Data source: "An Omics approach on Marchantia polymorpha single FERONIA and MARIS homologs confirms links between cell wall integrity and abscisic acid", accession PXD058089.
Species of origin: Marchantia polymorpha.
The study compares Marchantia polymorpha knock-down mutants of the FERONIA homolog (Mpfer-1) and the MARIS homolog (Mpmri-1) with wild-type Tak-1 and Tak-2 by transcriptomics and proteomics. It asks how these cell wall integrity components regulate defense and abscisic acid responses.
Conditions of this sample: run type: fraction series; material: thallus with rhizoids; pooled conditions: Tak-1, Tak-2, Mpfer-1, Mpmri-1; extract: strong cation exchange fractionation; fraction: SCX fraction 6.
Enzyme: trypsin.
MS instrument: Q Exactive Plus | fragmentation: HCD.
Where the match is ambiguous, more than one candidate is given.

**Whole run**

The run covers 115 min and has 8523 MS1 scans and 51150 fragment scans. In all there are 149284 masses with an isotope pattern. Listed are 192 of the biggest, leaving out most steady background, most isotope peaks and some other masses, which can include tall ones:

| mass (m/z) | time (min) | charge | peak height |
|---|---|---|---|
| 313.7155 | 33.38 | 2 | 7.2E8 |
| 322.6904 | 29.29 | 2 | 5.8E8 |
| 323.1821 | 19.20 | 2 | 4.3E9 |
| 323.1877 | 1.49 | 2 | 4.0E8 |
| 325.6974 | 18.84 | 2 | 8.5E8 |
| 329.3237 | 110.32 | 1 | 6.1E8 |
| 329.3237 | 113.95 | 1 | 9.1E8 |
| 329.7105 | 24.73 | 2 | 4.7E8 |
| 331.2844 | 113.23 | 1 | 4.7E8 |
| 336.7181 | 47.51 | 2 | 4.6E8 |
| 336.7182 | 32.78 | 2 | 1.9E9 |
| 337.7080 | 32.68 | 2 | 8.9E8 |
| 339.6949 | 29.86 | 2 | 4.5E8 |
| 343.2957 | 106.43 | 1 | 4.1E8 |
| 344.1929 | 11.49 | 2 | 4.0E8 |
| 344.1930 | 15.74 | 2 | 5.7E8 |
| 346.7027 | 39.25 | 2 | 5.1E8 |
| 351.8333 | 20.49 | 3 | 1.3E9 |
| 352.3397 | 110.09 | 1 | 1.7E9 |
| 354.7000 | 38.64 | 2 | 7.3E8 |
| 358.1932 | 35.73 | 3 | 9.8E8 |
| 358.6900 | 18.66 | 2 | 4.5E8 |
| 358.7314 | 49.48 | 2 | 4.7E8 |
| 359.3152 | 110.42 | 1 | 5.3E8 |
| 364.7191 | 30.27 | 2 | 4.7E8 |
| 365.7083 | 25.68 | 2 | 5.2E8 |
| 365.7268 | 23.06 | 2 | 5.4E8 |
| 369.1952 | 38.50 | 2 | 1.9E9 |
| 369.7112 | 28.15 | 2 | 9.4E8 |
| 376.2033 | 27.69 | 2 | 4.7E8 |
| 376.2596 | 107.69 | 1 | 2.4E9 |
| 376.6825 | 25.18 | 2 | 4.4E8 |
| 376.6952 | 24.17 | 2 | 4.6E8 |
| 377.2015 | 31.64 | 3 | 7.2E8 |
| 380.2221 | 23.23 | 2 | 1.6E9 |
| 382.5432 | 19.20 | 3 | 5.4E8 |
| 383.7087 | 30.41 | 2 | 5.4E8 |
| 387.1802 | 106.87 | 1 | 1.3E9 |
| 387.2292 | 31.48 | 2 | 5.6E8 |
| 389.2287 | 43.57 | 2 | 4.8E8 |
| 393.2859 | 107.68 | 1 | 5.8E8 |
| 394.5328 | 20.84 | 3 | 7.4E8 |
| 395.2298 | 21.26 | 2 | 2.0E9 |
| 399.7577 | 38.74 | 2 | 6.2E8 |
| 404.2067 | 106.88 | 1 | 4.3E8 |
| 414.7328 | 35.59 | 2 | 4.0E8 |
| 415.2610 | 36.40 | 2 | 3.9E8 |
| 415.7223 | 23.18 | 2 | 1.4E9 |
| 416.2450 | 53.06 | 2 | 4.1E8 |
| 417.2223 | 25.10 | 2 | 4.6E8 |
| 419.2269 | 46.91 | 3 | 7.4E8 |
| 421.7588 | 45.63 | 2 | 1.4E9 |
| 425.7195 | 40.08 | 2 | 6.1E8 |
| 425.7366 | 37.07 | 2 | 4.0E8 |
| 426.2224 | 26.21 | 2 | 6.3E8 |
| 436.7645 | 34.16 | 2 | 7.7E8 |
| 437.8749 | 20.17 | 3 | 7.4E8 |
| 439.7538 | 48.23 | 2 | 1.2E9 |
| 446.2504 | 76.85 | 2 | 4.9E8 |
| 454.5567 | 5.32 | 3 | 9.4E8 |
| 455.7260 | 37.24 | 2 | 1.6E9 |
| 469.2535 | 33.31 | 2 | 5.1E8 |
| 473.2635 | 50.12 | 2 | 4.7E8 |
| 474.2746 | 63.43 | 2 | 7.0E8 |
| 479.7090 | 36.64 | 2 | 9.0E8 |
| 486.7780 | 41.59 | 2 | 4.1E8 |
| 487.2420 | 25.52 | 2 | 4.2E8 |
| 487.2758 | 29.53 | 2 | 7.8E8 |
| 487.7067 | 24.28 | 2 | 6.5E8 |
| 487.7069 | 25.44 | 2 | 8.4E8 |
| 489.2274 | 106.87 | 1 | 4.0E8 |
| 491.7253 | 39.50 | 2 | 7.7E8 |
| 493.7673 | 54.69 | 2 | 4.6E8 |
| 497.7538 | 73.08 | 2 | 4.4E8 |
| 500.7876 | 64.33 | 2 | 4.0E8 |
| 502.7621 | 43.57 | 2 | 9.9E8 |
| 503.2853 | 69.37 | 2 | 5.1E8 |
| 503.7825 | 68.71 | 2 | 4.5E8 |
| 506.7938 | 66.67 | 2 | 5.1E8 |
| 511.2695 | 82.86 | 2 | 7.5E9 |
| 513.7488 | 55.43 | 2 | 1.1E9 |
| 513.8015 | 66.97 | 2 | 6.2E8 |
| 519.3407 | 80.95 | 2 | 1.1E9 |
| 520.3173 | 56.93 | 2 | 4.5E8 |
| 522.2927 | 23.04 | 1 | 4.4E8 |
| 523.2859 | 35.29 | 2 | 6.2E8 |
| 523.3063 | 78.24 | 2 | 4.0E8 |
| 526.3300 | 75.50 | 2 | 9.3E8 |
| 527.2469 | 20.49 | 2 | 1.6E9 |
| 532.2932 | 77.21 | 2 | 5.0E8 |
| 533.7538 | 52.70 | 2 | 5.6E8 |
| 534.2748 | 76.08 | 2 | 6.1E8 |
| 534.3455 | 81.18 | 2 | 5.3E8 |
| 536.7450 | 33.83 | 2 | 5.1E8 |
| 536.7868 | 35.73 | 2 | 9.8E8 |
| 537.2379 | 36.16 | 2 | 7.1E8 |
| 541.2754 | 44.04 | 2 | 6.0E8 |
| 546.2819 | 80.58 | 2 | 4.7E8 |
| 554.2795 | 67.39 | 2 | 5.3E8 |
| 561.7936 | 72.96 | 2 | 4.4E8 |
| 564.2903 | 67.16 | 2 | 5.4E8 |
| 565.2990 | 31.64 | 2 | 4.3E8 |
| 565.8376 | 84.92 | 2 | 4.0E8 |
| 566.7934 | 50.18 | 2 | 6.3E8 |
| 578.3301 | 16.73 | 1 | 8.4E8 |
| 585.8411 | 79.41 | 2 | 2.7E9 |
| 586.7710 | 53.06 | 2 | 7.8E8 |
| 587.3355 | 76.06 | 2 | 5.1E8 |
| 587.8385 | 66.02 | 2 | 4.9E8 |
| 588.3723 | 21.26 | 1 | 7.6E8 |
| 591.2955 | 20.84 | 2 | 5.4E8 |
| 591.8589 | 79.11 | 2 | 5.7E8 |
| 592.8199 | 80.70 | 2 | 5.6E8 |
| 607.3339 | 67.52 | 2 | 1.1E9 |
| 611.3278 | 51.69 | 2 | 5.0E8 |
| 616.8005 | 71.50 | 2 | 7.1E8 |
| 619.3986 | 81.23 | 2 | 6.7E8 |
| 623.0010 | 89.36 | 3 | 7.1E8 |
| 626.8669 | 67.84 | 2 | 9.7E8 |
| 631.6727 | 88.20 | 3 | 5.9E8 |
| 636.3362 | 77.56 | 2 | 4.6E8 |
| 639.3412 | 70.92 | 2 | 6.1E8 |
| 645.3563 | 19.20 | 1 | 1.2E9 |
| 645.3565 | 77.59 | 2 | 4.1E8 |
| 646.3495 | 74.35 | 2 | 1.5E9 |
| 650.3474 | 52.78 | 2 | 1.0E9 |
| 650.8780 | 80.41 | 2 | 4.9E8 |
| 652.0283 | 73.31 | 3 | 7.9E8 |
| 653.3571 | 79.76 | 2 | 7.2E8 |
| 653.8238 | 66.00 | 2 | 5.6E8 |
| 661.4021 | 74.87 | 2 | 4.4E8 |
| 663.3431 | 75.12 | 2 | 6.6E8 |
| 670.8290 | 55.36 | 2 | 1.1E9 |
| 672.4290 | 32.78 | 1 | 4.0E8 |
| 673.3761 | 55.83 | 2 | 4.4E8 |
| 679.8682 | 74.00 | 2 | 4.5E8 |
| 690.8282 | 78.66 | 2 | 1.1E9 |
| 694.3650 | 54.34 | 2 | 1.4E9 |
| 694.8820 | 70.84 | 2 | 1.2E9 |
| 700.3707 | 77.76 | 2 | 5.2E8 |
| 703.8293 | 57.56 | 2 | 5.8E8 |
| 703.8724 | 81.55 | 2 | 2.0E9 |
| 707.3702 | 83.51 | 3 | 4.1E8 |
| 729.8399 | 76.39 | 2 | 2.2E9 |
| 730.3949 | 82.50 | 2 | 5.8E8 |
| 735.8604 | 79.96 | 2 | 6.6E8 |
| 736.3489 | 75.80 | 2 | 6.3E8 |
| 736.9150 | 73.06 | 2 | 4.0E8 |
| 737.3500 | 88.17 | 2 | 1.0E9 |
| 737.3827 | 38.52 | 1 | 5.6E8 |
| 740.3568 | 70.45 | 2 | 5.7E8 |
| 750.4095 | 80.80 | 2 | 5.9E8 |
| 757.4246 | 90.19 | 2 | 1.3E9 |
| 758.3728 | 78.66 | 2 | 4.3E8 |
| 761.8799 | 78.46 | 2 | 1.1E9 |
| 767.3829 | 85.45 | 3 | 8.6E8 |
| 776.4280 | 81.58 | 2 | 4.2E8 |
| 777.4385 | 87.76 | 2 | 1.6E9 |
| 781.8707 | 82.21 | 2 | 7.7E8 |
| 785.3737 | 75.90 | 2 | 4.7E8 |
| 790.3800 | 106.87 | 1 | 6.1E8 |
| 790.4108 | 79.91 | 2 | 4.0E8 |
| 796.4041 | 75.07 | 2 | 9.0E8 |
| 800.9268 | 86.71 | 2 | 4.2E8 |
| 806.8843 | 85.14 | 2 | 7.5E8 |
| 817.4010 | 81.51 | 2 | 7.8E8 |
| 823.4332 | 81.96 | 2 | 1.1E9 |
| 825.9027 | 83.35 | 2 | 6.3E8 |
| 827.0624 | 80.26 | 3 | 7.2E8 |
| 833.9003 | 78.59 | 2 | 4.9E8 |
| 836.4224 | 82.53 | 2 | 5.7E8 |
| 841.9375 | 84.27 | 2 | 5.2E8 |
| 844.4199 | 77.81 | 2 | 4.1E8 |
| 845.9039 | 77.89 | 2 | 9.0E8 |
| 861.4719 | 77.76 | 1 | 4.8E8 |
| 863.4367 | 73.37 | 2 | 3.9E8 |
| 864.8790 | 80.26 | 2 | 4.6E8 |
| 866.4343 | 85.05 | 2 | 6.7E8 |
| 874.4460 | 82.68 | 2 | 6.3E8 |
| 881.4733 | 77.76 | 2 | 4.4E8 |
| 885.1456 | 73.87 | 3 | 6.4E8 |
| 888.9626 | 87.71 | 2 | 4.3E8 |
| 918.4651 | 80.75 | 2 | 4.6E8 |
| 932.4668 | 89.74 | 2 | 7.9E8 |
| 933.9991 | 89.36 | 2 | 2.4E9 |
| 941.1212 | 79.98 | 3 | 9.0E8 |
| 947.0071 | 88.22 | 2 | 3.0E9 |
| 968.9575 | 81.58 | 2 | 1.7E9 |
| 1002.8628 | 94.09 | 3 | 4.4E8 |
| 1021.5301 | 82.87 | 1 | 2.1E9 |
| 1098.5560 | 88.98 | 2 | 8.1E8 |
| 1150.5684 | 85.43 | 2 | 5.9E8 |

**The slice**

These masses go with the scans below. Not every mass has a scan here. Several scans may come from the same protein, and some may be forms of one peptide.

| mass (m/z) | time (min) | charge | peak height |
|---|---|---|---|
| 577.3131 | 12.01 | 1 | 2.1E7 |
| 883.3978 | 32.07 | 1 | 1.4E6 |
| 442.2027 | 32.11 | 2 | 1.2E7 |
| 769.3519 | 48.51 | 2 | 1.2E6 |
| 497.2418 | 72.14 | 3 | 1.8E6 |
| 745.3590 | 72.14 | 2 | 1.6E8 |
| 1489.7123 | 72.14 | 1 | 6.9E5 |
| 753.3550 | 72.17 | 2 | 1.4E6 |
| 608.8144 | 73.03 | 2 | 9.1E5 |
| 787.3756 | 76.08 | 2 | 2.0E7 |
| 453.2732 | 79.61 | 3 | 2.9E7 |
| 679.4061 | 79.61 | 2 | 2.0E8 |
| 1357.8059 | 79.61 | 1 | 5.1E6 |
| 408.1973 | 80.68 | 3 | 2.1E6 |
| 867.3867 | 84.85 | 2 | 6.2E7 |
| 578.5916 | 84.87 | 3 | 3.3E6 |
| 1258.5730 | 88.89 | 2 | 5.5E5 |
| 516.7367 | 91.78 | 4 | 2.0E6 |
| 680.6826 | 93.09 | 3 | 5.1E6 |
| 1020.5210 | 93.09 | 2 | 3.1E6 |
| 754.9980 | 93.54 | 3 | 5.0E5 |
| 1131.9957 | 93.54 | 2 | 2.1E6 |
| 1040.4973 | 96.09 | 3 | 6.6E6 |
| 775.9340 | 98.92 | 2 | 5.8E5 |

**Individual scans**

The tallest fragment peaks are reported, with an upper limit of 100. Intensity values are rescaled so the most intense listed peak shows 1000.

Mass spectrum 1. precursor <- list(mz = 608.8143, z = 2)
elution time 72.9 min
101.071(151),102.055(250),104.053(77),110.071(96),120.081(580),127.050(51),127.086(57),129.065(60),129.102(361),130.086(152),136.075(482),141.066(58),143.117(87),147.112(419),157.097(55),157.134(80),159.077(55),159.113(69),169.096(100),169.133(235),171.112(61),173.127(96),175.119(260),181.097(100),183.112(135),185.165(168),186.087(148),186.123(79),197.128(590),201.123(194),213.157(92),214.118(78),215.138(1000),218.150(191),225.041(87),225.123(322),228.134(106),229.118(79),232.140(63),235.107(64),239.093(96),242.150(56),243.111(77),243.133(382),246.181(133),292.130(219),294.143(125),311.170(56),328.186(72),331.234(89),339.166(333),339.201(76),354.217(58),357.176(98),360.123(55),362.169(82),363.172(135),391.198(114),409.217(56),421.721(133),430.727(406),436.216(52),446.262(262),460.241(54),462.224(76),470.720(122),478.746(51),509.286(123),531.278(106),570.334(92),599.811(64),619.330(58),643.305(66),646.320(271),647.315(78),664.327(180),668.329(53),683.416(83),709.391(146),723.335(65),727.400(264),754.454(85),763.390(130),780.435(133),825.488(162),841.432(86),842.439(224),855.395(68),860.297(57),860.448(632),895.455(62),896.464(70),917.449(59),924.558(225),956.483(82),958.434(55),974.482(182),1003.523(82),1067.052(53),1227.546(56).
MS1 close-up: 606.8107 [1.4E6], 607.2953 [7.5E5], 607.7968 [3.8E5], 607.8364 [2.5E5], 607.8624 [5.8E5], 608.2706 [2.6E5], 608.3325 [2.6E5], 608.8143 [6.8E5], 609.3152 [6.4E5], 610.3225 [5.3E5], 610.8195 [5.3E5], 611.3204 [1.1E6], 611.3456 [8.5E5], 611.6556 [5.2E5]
Interpreted peaks:
ion	m/z
a1	102.055
y1-H2O	129.102
y1-NH3	130.086
y1	147.112
internal-PV-CO	169.133
internal-PV	197.128
y2-NH3	201.123
a2	215.138
y2	218.150
b2-H2O	225.123
internal-LN	228.134
internal-DL	229.118
b2	243.133
internal-NPV	311.170
y3	331.234
b3-H2O	339.166
b3	357.176
y7-H2O²⁺	421.721
y7²⁺	430.727
b4-H2O	436.216
y4	446.262
y8-H2O²⁺	478.746
prec-H2O²⁺	599.811
internal-PVW(diox)DL	643.305
y5-H2O	646.320
y5	664.327
y6	763.390
y7-H2O	842.439
y7	860.448
y8-H2O	956.483
y8	974.482
First choice: ELNPVW(diox)DLAK
Assignment confidence: probable, 90%
Other contenders: none
Protein: Amine oxidase domain-containing protein (AXG93_1988s1270, A0A176VX22)

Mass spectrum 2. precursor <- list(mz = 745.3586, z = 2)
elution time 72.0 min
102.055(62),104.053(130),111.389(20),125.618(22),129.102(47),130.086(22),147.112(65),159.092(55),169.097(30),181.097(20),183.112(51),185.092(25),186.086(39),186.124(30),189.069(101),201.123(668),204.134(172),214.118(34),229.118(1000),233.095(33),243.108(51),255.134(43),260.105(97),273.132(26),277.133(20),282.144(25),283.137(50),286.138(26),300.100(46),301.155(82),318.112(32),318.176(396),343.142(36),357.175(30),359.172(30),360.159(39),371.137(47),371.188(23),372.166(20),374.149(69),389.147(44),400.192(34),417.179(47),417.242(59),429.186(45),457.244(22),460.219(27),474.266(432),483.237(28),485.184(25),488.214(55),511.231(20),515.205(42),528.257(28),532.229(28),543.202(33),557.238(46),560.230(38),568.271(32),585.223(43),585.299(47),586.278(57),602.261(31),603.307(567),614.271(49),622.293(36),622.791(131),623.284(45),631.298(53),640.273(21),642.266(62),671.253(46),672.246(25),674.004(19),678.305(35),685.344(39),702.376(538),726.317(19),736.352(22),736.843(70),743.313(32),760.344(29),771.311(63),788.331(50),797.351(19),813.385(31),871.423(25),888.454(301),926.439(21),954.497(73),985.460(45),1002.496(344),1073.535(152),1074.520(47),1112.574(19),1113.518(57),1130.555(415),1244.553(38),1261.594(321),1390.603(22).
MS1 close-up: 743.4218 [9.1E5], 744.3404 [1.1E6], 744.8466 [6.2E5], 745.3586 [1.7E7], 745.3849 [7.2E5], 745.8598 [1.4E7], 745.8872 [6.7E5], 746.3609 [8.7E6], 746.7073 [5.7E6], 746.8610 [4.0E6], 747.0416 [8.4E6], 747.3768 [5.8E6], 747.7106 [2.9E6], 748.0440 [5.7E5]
Interpreted peaks:
ion	m/z
immonium E	102.055
immonium M	104.053
y1-H2O	129.102
y1-NH3	130.086
y1	147.112
immonium W	159.092
internal-AN	186.086
y2-H2O	186.124
internal-MG	189.069
a2	201.123
y2	204.134
internal-VN	214.118
b2	229.118
internal-GAN	243.108
internal-MGA	260.105
internal-VEG	286.138
internal-EMG-H2O	300.100
internal-EMG	318.112
y3	318.176
b3	360.159
internal-ANW	372.166
internal-MGAN	374.149
internal-EMGA	389.147
b4	417.179
y4	417.242
internal-GANW	429.186
a5	460.219
y5	474.266
b5	488.214
y6-H2O	585.299
y6-NH3	586.278
b6	602.261
y6	603.307
y12-H2O²⁺	622.293
y12-NH3²⁺	622.791
y12²⁺	631.298
y7-NH3	685.344
y7	702.376
prec-H2O²⁺	736.352
prec-NH3²⁺	736.843
a7	760.344
b7-NH3	771.311
b7	788.331
y8-NH3	871.423
y8	888.454
y9	1002.496
y10	1073.535
y11-NH3	1113.518
y11	1130.555
y12	1261.594
First choice: VEMGANWVEGVNGK
Assignment confidence: confident, 99%
Other contenders: none
Protein: Amine oxidase domain-containing protein (AXG93_1988s1270, A0A176VX22)

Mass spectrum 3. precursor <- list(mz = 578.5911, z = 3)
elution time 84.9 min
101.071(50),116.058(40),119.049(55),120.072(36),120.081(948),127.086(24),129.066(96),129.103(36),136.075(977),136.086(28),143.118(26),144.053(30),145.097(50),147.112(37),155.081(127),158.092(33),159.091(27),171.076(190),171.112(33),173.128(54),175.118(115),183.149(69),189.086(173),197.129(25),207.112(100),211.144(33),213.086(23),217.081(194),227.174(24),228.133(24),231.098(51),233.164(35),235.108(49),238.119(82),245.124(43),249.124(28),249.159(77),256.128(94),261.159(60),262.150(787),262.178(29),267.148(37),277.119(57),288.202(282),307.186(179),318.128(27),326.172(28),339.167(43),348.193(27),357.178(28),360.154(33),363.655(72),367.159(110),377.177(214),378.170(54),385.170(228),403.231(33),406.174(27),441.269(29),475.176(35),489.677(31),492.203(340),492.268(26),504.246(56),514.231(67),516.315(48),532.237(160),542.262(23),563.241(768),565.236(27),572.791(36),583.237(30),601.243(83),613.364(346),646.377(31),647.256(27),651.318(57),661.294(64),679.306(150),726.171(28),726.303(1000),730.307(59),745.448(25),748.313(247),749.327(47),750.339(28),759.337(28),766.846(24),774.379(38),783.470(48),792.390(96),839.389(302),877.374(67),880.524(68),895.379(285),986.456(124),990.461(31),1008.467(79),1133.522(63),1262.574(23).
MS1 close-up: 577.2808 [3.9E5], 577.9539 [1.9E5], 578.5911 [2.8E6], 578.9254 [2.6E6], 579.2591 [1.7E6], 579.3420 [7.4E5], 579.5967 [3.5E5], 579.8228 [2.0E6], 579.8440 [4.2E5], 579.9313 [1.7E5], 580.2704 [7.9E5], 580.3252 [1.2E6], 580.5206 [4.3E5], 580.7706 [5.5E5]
Interpreted peaks:
ion	m/z
immonium F	120.081
internal-PG-CO	127.086
immonium Y	136.075
internal-PG	155.081
y1-NH3	158.092
y1	175.118
a2	189.086
internal-YA-CO	207.112
internal-DP	213.086
b2	217.081
internal-TE	231.098
internal-FL-CO	233.164
internal-YA	235.108
internal-PGT-H2O	238.119
y2-NH3	245.124
internal-EF-CO	249.124
internal-PGT	256.128
internal-FL	261.159
y2	262.150
internal-EF	277.119
internal-LYA	348.193
y3-NH3	360.154
y6²⁺	363.655
y3	377.177
internal-PGTE	385.170
y4-NH3	475.176
y4	492.203
internal-PGTEF	532.237
y5	563.241
b6-H2O	583.237
b6	601.243
internal-PGTEFF	679.306
y6	726.303
b7-H2O	730.307
b7	748.313
y13-H2O²⁺	750.339
y7	839.389
b8-H2O	877.374
b8	895.379
y8	986.456
b9-H2O	990.461
b9	1008.467
y9	1133.522
y10	1262.574
First choice: TDPGTEFFLYADDSR
Assignment confidence: confident, 99%
Other contenders: none
Protein: Amine oxidase domain-containing protein (AXG93_1988s1270, A0A176VX22)

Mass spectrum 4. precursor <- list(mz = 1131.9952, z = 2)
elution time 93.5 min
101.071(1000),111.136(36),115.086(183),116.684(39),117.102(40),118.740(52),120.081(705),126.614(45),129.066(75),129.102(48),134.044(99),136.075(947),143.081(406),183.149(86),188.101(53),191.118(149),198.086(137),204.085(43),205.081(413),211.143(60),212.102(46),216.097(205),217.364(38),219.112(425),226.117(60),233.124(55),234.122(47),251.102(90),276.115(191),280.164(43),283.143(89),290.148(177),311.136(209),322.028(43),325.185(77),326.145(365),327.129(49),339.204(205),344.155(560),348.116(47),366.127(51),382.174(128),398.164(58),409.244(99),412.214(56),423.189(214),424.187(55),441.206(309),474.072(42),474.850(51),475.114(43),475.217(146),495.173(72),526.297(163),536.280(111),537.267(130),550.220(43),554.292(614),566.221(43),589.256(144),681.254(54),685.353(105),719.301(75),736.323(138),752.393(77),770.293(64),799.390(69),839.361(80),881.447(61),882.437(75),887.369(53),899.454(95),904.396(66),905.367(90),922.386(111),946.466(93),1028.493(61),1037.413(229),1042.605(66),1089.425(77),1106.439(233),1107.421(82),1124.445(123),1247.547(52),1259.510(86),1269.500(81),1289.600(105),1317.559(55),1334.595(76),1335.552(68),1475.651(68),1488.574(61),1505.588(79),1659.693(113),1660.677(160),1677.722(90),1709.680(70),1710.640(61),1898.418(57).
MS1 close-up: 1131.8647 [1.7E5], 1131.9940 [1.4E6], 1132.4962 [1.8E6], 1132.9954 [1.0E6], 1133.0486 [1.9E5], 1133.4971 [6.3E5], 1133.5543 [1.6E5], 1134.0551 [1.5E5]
Interpreted peaks:
ion	m/z
immonium Q	101.071
internal-AA-CO	115.086
immonium F	120.081
y1	134.044
immonium Y	136.075
internal-AA	143.081
internal-PL-CO	183.149
a2	188.101
internal-FA-CO	191.118
b2-H2O	198.086
y2	205.081
internal-PL	211.143
b2	216.097
internal-FA	219.112
internal-QP	226.117
internal-SY	251.102
y3	276.115
internal-YF-CO	283.143
internal-FAA	290.148
internal-YF	311.136
b3-H2O	326.145
b3-NH3	327.129
b3	344.155
internal-DSY-H2O	348.116
internal-DSY	366.127
internal-YFA	382.174
internal-PLPT	409.244
y4	423.189
b4-NH3	424.187
b4	441.206
internal-PTFE	475.217
a5	526.297
b5-H2O	536.280
b5-NH3	537.267
b5	554.292
internal-PTFEN	589.256
internal-PLPTFE	685.353
internal-PTFENF	736.323
b7	752.393
y7-H2O	770.293
b8-H2O	881.447
b8-NH3	882.437
b8	899.454
b9	1028.493
b11	1289.600
b13	1475.651
b15-H2O	1659.693
b15-NH3	1660.677
b15	1677.722
y15	1709.680
First choice: NTQPLPTFENFGEDSYFAAD
Assignment confidence: confident, 99%
Other contenders: none
Protein: Amine oxidase domain-containing protein (AXG93_1988s1270, A0A176VX22)

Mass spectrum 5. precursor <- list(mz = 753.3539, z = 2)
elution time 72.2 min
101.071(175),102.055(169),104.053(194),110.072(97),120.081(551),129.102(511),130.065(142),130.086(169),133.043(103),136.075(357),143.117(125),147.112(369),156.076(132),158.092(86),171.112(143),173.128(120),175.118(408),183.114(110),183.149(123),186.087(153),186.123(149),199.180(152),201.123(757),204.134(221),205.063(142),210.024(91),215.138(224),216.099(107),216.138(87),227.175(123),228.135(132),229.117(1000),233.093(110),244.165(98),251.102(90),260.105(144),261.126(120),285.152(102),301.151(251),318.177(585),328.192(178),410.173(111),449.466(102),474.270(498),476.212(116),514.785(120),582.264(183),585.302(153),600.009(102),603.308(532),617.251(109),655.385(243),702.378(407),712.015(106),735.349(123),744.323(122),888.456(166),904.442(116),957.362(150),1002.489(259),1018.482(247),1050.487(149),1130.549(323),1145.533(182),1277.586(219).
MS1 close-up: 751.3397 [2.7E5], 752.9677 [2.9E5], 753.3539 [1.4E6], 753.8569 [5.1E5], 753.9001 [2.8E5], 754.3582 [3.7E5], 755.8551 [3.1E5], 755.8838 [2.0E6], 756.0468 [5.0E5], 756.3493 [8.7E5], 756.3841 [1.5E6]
Against scan 2, the neutral mass is about 15.99 Da heavier. Shared peaks include scan 2's y2, y3, y5, y6, y7, y8, y9 and y11. Shifted by that mass: scan 2's y12 to 1277.586.
Interpreted peaks:
ion	m/z
immonium E	102.055
immonium M	104.053
y1-H2O	129.102
y1-NH3	130.086
y1	147.112
internal-AN-CO	158.092
internal-AN	186.087
y2-H2O	186.123
a2	201.123
y2	204.134
internal-M(ox)G	205.063
b2	229.117
y3-NH3	301.151
y3	318.177
y5	474.270
y6-H2O	585.302
y6	603.308
y7	702.378
y8	888.456
y9	1002.489
y11	1130.549
y12	1277.586
First choice: VEM(ox)GANWVEGVNGK
Assignment confidence: confident, 99%
Other contenders: none
Protein: Amine oxidase domain-containing protein (AXG93_1988s1270, A0A176VX22)

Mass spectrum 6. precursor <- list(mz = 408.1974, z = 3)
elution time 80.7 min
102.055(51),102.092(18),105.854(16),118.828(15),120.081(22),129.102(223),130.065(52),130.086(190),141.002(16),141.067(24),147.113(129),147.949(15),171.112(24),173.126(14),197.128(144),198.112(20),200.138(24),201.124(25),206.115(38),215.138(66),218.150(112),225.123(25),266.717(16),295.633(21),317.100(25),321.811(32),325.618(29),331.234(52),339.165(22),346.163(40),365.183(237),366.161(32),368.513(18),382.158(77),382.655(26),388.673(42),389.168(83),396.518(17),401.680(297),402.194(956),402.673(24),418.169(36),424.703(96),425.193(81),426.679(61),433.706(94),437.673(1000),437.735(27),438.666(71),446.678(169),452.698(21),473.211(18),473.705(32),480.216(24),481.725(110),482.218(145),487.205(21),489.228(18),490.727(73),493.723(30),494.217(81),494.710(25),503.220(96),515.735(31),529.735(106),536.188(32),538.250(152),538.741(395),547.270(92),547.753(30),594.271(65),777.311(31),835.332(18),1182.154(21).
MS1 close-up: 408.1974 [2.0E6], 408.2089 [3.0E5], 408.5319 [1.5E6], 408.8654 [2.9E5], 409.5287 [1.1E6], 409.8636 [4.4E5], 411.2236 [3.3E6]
Against scan 1, this peptide measures about 5.96 Da heavier. Shared peaks include scan 1's y1, y2 and y3. Moved by the same mass, divided by the ion's charge: that scan's y7²⁺ to 433.706.
Interpreted peaks:
ion	m/z
a1	102.055
y1-H2O	129.102
y1-NH3	130.086
y1	147.113
y2-H2O	200.138
y2-NH3	201.124
a2	215.138
y2	218.150
b2-H2O	225.123
y3	331.234
b3-H2O	339.165
y9³⁺	365.183
prec-H2O³⁺	402.194
y7-H2O²⁺	424.703
y7-NH3²⁺	425.193
y7²⁺	433.706
y8-H2O²⁺	481.725
y8-NH3²⁺	482.218
y8²⁺	490.727
y9²⁺	547.270
First choice: ELNPVWDLAK with a calcium ion in place of two protons (+37.947 Da) (unlocalised)
Assignment confidence: probable, 90%
Other contenders: none
Protein: Amine oxidase domain-containing protein (AXG93_1988s1270, A0A176VX22)

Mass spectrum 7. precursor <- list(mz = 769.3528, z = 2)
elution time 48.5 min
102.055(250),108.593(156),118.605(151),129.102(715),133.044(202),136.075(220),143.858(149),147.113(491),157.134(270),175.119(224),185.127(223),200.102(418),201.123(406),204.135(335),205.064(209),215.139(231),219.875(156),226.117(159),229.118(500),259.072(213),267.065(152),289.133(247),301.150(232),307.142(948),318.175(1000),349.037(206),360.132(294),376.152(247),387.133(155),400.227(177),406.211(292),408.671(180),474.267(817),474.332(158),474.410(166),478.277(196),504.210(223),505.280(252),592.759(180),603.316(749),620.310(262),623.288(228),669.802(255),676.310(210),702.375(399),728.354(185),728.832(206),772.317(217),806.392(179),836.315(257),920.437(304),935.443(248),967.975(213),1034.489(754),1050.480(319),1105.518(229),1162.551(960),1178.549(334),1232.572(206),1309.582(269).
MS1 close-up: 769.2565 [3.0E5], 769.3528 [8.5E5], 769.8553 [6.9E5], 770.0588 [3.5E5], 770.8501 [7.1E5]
Relative to scan 5, this peptide measures about 32.00 Da heavier. Shared peaks include that scan's b2, y1, y2, y3, y5, y6 and y7. Moved by the same mass: that scan's y8 to 920.437, y9 to 1034.489, y11 to 1162.551, y12 to 1309.582.
Interpreted peaks:
ion	m/z
immonium E	102.055
y1-H2O	129.102
y1	147.113
a2	201.123
y2	204.135
internal-M(ox)G	205.064
b2	229.118
y3-NH3	301.150
y3	318.175
b3	376.152
y4-NH3	400.227
y5	474.267
b5	504.210
y6	603.316
y7	702.375
b7	836.315
y8	920.437
y9	1034.489
y10	1105.518
y11	1162.551
y12	1309.582
First choice: VEM(ox)GANW(diox)VEGVNGK
Assignment confidence: probable, 90%
Other contenders: none
Protein: Amine oxidase domain-containing protein (AXG93_1988s1270, A0A176VX22)

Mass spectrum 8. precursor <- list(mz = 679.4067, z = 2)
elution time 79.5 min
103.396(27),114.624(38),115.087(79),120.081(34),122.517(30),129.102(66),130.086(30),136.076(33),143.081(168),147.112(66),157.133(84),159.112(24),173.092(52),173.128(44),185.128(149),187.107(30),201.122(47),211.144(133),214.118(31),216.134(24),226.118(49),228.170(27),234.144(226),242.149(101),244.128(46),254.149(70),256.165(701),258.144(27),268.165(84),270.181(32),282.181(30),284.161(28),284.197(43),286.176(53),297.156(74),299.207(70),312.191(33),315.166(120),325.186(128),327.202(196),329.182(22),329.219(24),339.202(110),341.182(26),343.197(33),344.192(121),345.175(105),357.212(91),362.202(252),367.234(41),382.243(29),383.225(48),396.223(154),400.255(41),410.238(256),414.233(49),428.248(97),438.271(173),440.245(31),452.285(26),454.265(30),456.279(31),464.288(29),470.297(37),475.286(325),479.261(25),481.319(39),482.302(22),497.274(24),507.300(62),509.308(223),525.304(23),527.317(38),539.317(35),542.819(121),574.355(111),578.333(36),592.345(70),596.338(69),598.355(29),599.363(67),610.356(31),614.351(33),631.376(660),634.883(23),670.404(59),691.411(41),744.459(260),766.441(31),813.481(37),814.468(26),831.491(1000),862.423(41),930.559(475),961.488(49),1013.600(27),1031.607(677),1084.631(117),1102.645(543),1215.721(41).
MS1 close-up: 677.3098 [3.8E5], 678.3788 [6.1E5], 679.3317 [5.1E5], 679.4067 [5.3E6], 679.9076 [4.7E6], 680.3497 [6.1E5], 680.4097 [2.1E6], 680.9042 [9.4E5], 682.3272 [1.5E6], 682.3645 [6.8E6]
Interpreted peaks:
ion	m/z
a2	115.087
y1-H2O	129.102
y1-NH3	130.086
b2	143.081
y1	147.112
internal-AI-CO	157.133
internal-VS-CO	159.112
internal-AT	173.092
internal-TV-CO	173.128
internal-AI	185.128
internal-VS	187.107
internal-TV	201.122
y2-H2O	216.134
a3	228.170
y2	234.144
internal-LQ	242.149
b3	256.165
internal-SLG	258.144
internal-IAT-H2O	268.165
internal-LGV	270.181
internal-IAT	286.176
a4	299.207
b4	327.202
internal-LQS	329.182
y3-H2O	344.192
y3-NH3	345.175
internal-AIAT	357.212
y3	362.202
a5	400.255
b5-H2O	410.238
b5	428.248
y4	475.286
y10-H2O²⁺	507.300
b6-H2O	509.308
b6	527.317
y11-H2O²⁺	542.819
y5	574.355
b7-H2O	596.338
y12-H2O²⁺	599.363
b7	614.351
y6	631.376
y13-H2O²⁺	634.883
prec-H2O²⁺	670.404
y7	744.459
b9-H2O	766.441
y8-H2O	813.481
y8-NH3	814.468
y8	831.491
y9	930.559
y10-H2O	1013.600
y10	1031.607
y11-H2O	1084.631
y11	1102.645
y12	1215.721
First choice: AAIATVSLGVLQSK
Assignment confidence: confident, 99%
Other contenders: none
Protein: Amine oxidase domain-containing protein (AXG93_1988s1270, A0A176VX22)

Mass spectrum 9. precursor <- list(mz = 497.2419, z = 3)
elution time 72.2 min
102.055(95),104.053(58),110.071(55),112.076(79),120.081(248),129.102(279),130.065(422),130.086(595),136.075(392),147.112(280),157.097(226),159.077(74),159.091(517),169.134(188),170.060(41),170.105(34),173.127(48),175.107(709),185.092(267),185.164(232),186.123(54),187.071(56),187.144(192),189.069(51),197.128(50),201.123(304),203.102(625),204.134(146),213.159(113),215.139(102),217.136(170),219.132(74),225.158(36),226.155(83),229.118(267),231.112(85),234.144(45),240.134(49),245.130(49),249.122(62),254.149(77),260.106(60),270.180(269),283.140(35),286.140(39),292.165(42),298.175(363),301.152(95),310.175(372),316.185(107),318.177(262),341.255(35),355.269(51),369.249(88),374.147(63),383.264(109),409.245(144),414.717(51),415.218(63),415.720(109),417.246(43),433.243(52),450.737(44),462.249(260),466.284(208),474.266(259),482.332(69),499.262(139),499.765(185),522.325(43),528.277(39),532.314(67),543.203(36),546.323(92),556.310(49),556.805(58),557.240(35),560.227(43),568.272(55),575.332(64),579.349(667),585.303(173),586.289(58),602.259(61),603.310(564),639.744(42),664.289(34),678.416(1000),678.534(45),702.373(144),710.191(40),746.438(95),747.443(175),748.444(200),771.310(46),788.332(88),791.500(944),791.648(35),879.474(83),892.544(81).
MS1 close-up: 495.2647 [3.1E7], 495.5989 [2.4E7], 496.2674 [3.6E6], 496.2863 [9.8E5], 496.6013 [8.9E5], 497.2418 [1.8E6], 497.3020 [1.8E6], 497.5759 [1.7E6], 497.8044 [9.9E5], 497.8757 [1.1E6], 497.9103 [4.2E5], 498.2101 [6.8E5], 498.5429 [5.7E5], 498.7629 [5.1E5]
The same neutral mass as scan 2, in a different charge state and at about the same time. Shared peaks include scan 2's b7, y1, y2, y3, y4, y5, y6 and y7.
Interpreted peaks:
ion	m/z
immonium E	102.055
immonium M	104.053
y1-H2O	129.102
y1-NH3	130.086
y1	147.112
immonium W	159.091
y2-H2O	186.123
a2	201.123
y2	204.134
b2	229.118
internal-MGA	260.106
internal-VEG	286.140
y3-NH3	301.152
y3	318.177
internal-MGAN	374.147
y4	417.246
y5	474.266
y6-H2O	585.303
b6	602.259
y6	603.310
y7	702.373
b7-NH3	771.310
b7	788.332
First choice: VEMGANWVEGVNGK
Assignment confidence: confident, 99%
Other contenders: none
Protein: Amine oxidase domain-containing protein (AXG93_1988s1270, A0A176VX22)

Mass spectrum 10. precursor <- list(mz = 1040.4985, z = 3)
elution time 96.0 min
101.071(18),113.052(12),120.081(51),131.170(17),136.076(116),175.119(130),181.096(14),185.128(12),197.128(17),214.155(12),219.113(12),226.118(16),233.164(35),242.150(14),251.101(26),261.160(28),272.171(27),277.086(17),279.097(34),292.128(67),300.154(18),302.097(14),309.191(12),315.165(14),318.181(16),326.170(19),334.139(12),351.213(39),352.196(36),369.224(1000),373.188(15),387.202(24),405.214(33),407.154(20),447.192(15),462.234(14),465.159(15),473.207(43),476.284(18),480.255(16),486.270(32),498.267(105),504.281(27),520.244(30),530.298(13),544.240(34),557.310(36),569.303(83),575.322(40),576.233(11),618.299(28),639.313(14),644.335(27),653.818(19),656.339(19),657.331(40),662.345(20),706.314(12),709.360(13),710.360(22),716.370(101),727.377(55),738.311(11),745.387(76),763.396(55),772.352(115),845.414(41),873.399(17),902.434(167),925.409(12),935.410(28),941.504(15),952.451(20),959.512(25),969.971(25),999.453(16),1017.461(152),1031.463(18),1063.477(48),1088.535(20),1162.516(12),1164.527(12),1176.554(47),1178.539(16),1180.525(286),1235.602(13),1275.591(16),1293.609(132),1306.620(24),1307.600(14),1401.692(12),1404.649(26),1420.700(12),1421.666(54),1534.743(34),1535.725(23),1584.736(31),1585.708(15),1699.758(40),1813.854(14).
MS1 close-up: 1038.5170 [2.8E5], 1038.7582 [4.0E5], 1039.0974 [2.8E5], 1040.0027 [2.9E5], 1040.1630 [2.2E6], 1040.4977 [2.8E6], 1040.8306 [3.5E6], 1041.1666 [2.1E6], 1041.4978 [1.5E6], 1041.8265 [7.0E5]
Interpreted peaks:
ion	m/z
immonium Q	101.071
immonium F	120.081
immonium Y	136.076
y1	175.119
internal-AL	185.128
internal-PV	197.128
internal-QL-CO	214.155
internal-FA	219.113
a2	233.164
internal-QL	242.150
internal-DY-CO	251.101
b2	261.160
y2	272.171
internal-EM(ox)	277.086
internal-DY	279.097
internal-YQ	292.128
internal-ALD	300.154
internal-DGE	302.097
internal-GSVA	315.165
b3	318.181
internal-PVE	326.170
internal-GEF	334.139
y3-H2O	351.213
y3-NH3	352.196
y3	369.224
b4-H2O	387.202
b4	405.214
internal-DYQ	407.154
internal-VEM(ox)A	447.192
internal-YDGE	465.159
internal-PVEM(ox)	473.207
a5	476.284
y4-H2O	480.255
b5-H2O	486.270
y4	498.267
b5	504.281
internal-PVEM(ox)A	544.240
b6-H2O	557.310
y5	569.303
b6	575.322
b7-H2O	644.335
internal-PVEM(ox)AL	657.331
b7	662.345
y6	716.370
b8-H2O	745.387
b8	763.396
y7	845.414
y8	902.434
b10-H2O	941.504
b10	959.512
y9-H2O	999.453
y9	1017.461
y10-H2O	1162.516
y20²⁺	1178.539
y10	1180.525
b12	1235.602
y11-H2O	1275.591
y11	1293.609
b13	1306.620
y12-NH3	1404.649
y12	1421.666
b15	1534.743
y13	1584.736
y14	1699.758
First choice: LFGSVASTPVEM(ox)ALDYQLYDGEFAEPPR as its M+1 isotope
Assignment confidence: confident, 99%
Other contenders: none
Protein: Amine oxidase domain-containing protein (AXG93_1988s1270, A0A176VX22)

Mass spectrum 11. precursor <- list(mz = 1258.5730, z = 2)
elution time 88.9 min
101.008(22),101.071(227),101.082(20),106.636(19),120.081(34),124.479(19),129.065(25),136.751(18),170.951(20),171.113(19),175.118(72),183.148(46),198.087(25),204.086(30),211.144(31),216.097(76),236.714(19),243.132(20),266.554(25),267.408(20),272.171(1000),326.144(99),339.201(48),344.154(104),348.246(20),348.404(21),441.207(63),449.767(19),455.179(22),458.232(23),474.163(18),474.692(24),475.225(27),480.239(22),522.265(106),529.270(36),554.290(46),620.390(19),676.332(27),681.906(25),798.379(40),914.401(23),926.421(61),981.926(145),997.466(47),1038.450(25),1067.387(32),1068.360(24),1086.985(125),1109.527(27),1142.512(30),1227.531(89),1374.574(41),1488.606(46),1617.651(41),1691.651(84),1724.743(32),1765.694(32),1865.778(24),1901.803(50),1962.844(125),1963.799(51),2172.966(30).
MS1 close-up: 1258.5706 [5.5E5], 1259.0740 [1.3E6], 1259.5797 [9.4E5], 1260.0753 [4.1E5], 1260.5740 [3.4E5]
Against scan 4, the neutral mass is about 253.16 Da heavier. Recurring here: scan 4's b2, b3, b4 and b5. Moved by the same mass: scan 4's y2 to 458.232 (y4 here), y3 to 529.270 (y5 here), y4 to 676.332 (y6 here), y15 to 1962.844 (y17 here).
Interpreted peaks:
ion	m/z
immonium Q	101.071
immonium F	120.081
y1	175.118
internal-PL-CO	183.148
b2-H2O	198.087
internal-PL	211.144
b2	216.097
y2	272.171
b3-H2O	326.144
internal-QPL	339.201
b3	344.154
b4	441.207
y4	458.232
y5	529.270
b5	554.290
y6	676.332
y8	926.421
y17²⁺	981.926
y18²⁺	1038.450
y19²⁺	1086.985
y20-NH3²⁺	1142.512
y11	1227.531
y12	1374.574
y13	1488.606
y14	1617.651
y16	1865.778
y17	1962.844
y19	2172.966
First choice: NTQPLPTFENFGEDSYFAADPR
Assignment confidence: confident, 99%
Other contenders: none
Protein: Amine oxidase domain-containing protein (AXG93_1988s1270, A0A176VX22)

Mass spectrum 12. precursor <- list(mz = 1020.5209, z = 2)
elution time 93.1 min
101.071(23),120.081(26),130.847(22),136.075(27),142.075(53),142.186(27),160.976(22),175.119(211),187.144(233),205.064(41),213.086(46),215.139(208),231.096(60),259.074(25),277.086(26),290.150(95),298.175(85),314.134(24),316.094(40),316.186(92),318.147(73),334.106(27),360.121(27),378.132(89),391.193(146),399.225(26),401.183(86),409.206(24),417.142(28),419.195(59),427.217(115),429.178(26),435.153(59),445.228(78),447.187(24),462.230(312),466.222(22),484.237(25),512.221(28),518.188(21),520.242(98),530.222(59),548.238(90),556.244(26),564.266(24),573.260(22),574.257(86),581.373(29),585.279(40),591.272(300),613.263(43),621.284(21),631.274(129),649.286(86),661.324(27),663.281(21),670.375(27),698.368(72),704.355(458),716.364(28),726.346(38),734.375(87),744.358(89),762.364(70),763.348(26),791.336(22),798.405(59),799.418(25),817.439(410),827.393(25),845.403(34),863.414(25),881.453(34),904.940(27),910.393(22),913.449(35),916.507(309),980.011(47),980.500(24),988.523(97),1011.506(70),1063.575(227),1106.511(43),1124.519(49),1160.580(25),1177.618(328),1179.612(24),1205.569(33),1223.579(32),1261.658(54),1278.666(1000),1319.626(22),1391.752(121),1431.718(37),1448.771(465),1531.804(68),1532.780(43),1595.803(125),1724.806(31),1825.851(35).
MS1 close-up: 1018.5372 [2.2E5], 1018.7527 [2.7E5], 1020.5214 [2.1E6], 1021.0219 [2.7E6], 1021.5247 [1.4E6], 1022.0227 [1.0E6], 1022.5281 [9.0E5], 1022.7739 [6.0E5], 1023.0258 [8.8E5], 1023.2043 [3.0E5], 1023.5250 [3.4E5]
Interpreted peaks:
ion	m/z
immonium F	120.081
y1	175.119
a2	187.144
internal-M(ox)G	205.064
internal-TE-H2O	213.086
b2	215.139
internal-TE	231.096
internal-EM(ox)-H2O	259.074
internal-EM(ox)	277.086
b3-H2O	298.175
internal-EM(ox)G-H2O	316.094
b3	316.186
internal-M(ox)GI	318.147
internal-EM(ox)G	334.106
internal-TEM(ox)-H2O	360.121
internal-TEM(ox)	378.132
y3	391.193
internal-M(ox)GIT	419.195
b4-H2O	427.217
internal-TEM(ox)G	435.153
b4	445.228
internal-EM(ox)GI	447.187
y4	462.230
y5-H2O	573.260
b5-H2O	574.257
y5	591.272
b6-H2O	631.274
b6	649.286
b7-CH4SO	698.368
y6	704.355
a7	734.375
b7-H2O	744.358
b7	762.364
y14²⁺	798.405
b8-CH4SO	799.418
y7	817.439
b8-H2O	845.403
b8	863.414
y16-CH4SO²⁺	881.453
y16-NH3²⁺	904.940
y16²⁺	913.449
y8	916.507
prec-CH4SO²⁺	988.523
prec-H2O²⁺	1011.506
y9	1063.575
b10-H2O	1106.511
b10	1124.519
y10	1177.618
y11	1278.666
y12	1391.752
y13	1448.771
y14-CH4SO	1531.804
y14	1595.803
First choice: TLTEM(ox)GITNFVILEATDR
Assignment confidence: confident, 99%
Other contenders: none
Protein: Amine oxidase domain-containing protein (AXG93_1988s1270, A0A176VX22)

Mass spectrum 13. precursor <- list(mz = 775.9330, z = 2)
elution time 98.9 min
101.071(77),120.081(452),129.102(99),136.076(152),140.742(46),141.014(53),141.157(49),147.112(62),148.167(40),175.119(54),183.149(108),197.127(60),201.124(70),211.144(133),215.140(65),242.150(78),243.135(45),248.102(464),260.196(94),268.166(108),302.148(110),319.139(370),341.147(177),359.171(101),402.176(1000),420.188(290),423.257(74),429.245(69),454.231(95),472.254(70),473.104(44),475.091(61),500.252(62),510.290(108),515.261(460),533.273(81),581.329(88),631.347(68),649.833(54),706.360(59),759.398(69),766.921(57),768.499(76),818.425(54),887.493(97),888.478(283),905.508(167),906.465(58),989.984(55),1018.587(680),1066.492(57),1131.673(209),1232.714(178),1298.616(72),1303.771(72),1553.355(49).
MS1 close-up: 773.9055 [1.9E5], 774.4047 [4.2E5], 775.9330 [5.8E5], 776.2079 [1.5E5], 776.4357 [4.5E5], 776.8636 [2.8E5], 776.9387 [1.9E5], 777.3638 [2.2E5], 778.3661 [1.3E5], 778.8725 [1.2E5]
Interpreted peaks:
ion	m/z
immonium Q	101.071
immonium F	120.081
y1-H2O	129.102
immonium Y	136.076
y1	147.112
internal-PV	197.127
internal-TI	215.140
internal-IQ	242.150
b2	248.102
y2	260.196
internal-PVA	268.166
b3	319.139
b4-H2O	402.176
b4	420.188
y3	423.257
y4	510.290
b5-H2O	515.261
b5	533.273
y5	581.329
internal-PVASYL	631.347
prec-H2O²⁺	766.921
y8-H2O	887.493
y8-NH3	888.478
y8	905.508
y9	1018.587
y10	1131.673
y11	1232.714
y12	1303.771
First choice: (carb)-GFATIIQPVASYLK
Assignment confidence: probable, 90%
Other contenders: none
Protein: Amine oxidase domain-containing protein (AXG93_1988s1270, A0A176VX22)

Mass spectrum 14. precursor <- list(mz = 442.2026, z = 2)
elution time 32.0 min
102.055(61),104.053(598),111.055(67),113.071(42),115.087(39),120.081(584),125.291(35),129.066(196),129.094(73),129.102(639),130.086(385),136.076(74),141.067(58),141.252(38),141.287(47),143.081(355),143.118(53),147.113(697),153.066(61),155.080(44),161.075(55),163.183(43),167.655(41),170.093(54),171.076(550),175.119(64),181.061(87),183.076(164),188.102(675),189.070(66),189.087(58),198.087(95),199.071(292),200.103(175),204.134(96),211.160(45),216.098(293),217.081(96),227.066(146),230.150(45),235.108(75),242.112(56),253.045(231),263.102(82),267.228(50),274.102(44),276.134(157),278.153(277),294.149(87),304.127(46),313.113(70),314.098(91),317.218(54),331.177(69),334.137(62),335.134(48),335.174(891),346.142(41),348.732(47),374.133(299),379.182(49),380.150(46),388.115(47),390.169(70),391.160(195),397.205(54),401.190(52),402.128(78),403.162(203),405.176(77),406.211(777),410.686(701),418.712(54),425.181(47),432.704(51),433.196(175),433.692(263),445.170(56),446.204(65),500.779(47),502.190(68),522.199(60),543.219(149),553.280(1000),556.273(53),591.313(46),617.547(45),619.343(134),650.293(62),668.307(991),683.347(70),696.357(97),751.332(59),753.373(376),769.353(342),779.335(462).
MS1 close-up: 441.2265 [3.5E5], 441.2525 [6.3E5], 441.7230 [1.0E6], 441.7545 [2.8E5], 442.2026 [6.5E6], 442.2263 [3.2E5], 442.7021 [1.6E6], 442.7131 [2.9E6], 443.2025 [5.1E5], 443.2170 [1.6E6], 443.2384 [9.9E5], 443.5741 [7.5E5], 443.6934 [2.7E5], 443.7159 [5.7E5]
Interpreted peaks:
ion	m/z
immonium M	104.053
immonium F	120.081
internal-AG	129.066
y1-H2O	129.102
y1-NH3	130.086
y1	147.113
internal-GM-CO	161.075
a2	188.102
internal-GM	189.070
internal-TD-CO	189.087
b2-H2O	198.087
b2-NH3	199.071
b2	216.098
internal-TD	217.081
internal-DF-CO	235.108
internal-DF	263.102
internal-FAG	276.134
y2	278.153
b3-H2O	313.113
b3-NH3	314.098
internal-DFA	334.137
y3	335.174
internal-DFAG	391.160
y4	406.211
prec-H2O²⁺	433.196
prec-NH3²⁺	433.692
y5	553.280
y6-H2O	650.293
y6	668.307
y7	769.353
First choice: NTDFAGMK
Assignment confidence: confident, 99%
Other contenders: none
Protein: Amine oxidase domain-containing protein (AXG93_1988s1270, A0A176VX22)

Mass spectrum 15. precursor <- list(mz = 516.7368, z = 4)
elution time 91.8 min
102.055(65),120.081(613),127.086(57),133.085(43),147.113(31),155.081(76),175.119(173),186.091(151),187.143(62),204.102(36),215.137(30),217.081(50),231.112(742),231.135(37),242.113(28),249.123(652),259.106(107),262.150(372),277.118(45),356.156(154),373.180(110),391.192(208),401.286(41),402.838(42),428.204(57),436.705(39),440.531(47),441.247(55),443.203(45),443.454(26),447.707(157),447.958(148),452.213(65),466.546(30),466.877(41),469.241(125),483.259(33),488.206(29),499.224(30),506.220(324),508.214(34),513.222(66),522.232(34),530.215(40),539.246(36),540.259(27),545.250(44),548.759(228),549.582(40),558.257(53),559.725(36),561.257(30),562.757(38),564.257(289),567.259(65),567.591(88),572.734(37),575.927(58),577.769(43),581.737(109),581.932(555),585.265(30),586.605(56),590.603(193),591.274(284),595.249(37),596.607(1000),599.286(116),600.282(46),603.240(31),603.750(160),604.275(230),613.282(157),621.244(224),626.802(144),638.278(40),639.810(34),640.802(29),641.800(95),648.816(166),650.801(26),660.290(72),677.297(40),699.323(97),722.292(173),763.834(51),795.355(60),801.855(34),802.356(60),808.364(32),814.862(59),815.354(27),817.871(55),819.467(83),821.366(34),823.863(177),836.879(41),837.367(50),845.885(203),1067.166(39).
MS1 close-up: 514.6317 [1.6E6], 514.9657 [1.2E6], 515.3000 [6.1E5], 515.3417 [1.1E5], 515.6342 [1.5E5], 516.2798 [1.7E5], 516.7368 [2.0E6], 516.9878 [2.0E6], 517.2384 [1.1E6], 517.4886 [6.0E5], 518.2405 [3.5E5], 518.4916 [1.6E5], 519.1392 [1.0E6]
Interpreted peaks: no assignments
First choice: not identified

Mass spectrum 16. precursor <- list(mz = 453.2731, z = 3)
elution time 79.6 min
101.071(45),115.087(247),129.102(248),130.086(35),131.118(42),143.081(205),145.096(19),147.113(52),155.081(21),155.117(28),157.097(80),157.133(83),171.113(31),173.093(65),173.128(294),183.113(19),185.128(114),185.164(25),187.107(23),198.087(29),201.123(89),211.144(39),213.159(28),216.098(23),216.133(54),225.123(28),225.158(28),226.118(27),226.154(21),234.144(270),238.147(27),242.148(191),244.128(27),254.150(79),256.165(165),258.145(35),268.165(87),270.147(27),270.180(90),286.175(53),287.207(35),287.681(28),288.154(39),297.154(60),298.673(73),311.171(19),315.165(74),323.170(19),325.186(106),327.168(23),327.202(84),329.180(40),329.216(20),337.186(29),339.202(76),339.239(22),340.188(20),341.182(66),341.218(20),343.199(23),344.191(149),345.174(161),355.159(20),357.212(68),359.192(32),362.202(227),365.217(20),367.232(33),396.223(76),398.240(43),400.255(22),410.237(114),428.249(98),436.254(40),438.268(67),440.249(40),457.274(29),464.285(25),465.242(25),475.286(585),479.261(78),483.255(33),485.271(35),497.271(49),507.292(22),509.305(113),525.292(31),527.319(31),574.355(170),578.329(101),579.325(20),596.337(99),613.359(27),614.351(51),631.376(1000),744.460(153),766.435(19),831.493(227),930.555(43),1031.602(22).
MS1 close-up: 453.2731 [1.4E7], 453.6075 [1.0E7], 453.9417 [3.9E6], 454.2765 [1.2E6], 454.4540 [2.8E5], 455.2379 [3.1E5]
Same neutral mass as scan 8, in a different charge state and at about the same time. Recurring here: scan 8's y3, y4, y5, y6, y7, y8, y9 and y10.
Interpreted peaks:
ion	m/z
immonium Q	101.071
a2	115.087
y1-H2O	129.102
y1-NH3	130.086
b2	143.081
y1	147.113
internal-GV	157.097
internal-AI-CO	157.133
internal-LG	171.113
y3-NH3²⁺	173.093
internal-TV-CO	173.128
internal-TV-H2O	183.113
internal-AI	185.128
internal-VL-CO	185.164
internal-VS	187.107
internal-QS-H2O	198.087
internal-TV	201.123
internal-VL	213.159
internal-QS	216.098
y2-H2O	216.133
y2	234.144
y4²⁺	238.147
internal-LQ	242.148
b3	256.165
internal-SLG	258.145
internal-IAT-H2O	268.165
internal-TVS-H2O	270.147
internal-LGV	270.180
internal-IAT	286.175
y5²⁺	287.681
internal-TVS	288.154
internal-LQS-H2O	311.171
b4	327.202
internal-LQS	329.180
internal-VLQ	341.218
y3-H2O	344.191
y3-NH3	345.174
internal-AIAT	357.212
internal-ATVS	359.192
y3	362.202
internal-GVLQ	398.240
a5	400.255
b5-H2O	410.237
b5	428.249
y4-H2O	457.274
y4	475.286
b6-H2O	509.305
b6	527.319
y5	574.355
b7-H2O	596.337
y6-H2O	613.359
b7	614.351
y6	631.376
y7	744.460
y8	831.493
y9	930.555
y10	1031.602
First choice: AAIATVSLGVLQSK
Assignment confidence: confident, 99%
Other contenders: none
Protein: Amine oxidase domain-containing protein (AXG93_1988s1270, A0A176VX22)

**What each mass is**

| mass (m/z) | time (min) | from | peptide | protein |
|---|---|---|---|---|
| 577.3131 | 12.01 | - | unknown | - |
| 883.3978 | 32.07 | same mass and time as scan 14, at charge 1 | NTDFAGMK | Amine oxidase domain-containing protein (A0A176VX22) |
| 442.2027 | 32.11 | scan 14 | NTDFAGMK | Amine oxidase domain-containing protein (A0A176VX22) |
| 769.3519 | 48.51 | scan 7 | VEM(ox)GANW(diox)VEGVNGK | Amine oxidase domain-containing protein (A0A176VX22) |
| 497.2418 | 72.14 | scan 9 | VEMGANWVEGVNGK | Amine oxidase domain-containing protein (A0A176VX22) |
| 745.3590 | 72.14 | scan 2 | VEMGANWVEGVNGK | Amine oxidase domain-containing protein (A0A176VX22) |
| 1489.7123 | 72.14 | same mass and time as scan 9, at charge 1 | VEMGANWVEGVNGK | Amine oxidase domain-containing protein (A0A176VX22) |
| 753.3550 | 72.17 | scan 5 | VEM(ox)GANWVEGVNGK | Amine oxidase domain-containing protein (A0A176VX22) |
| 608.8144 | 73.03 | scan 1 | ELNPVW(diox)DLAK | Amine oxidase domain-containing protein (A0A176VX22) |
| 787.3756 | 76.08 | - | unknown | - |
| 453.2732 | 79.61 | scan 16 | AAIATVSLGVLQSK | Amine oxidase domain-containing protein (A0A176VX22) |
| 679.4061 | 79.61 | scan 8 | AAIATVSLGVLQSK | Amine oxidase domain-containing protein (A0A176VX22) |
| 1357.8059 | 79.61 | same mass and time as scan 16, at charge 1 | AAIATVSLGVLQSK | Amine oxidase domain-containing protein (A0A176VX22) |
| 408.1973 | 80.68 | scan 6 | ELNPVWDLAK with a calcium ion in place of two protons (+37.947 Da) (unlocalised) | Amine oxidase domain-containing protein (A0A176VX22) |
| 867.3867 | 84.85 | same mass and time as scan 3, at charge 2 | TDPGTEFFLYADDSR | Amine oxidase domain-containing protein (A0A176VX22) |
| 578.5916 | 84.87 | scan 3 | TDPGTEFFLYADDSR | Amine oxidase domain-containing protein (A0A176VX22) |
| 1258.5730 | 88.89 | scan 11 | NTQPLPTFENFGEDSYFAADPR | Amine oxidase domain-containing protein (A0A176VX22) |
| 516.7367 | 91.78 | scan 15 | unknown | - |
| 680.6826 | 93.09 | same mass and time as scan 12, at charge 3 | TLTEM(ox)GITNFVILEATDR | Amine oxidase domain-containing protein (A0A176VX22) |
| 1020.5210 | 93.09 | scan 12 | TLTEM(ox)GITNFVILEATDR | Amine oxidase domain-containing protein (A0A176VX22) |
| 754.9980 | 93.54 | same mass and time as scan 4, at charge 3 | NTQPLPTFENFGEDSYFAAD | Amine oxidase domain-containing protein (A0A176VX22) |
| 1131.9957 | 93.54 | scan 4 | NTQPLPTFENFGEDSYFAAD | Amine oxidase domain-containing protein (A0A176VX22) |
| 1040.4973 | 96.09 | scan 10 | LFGSVASTPVEM(ox)ALDYQLYDGEFAEPPR as its M+1 isotope | Amine oxidase domain-containing protein (A0A176VX22) |
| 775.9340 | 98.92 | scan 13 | (carb)-GFATIIQPVASYLK | Amine oxidase domain-containing protein (A0A176VX22) |

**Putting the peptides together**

- Scans 1, 2, 3, 4, 5, 6, 7, 8, 9, 10, 11, 12, 13, 14 and 16: 10 peptides of Amine oxidase domain-containing protein (AXG93_1988s1270, A0A176VX22). These scans cover residues 43-60, 67-98, 163-190, 196-231, 272-285 and 323-337 of its 526 residues.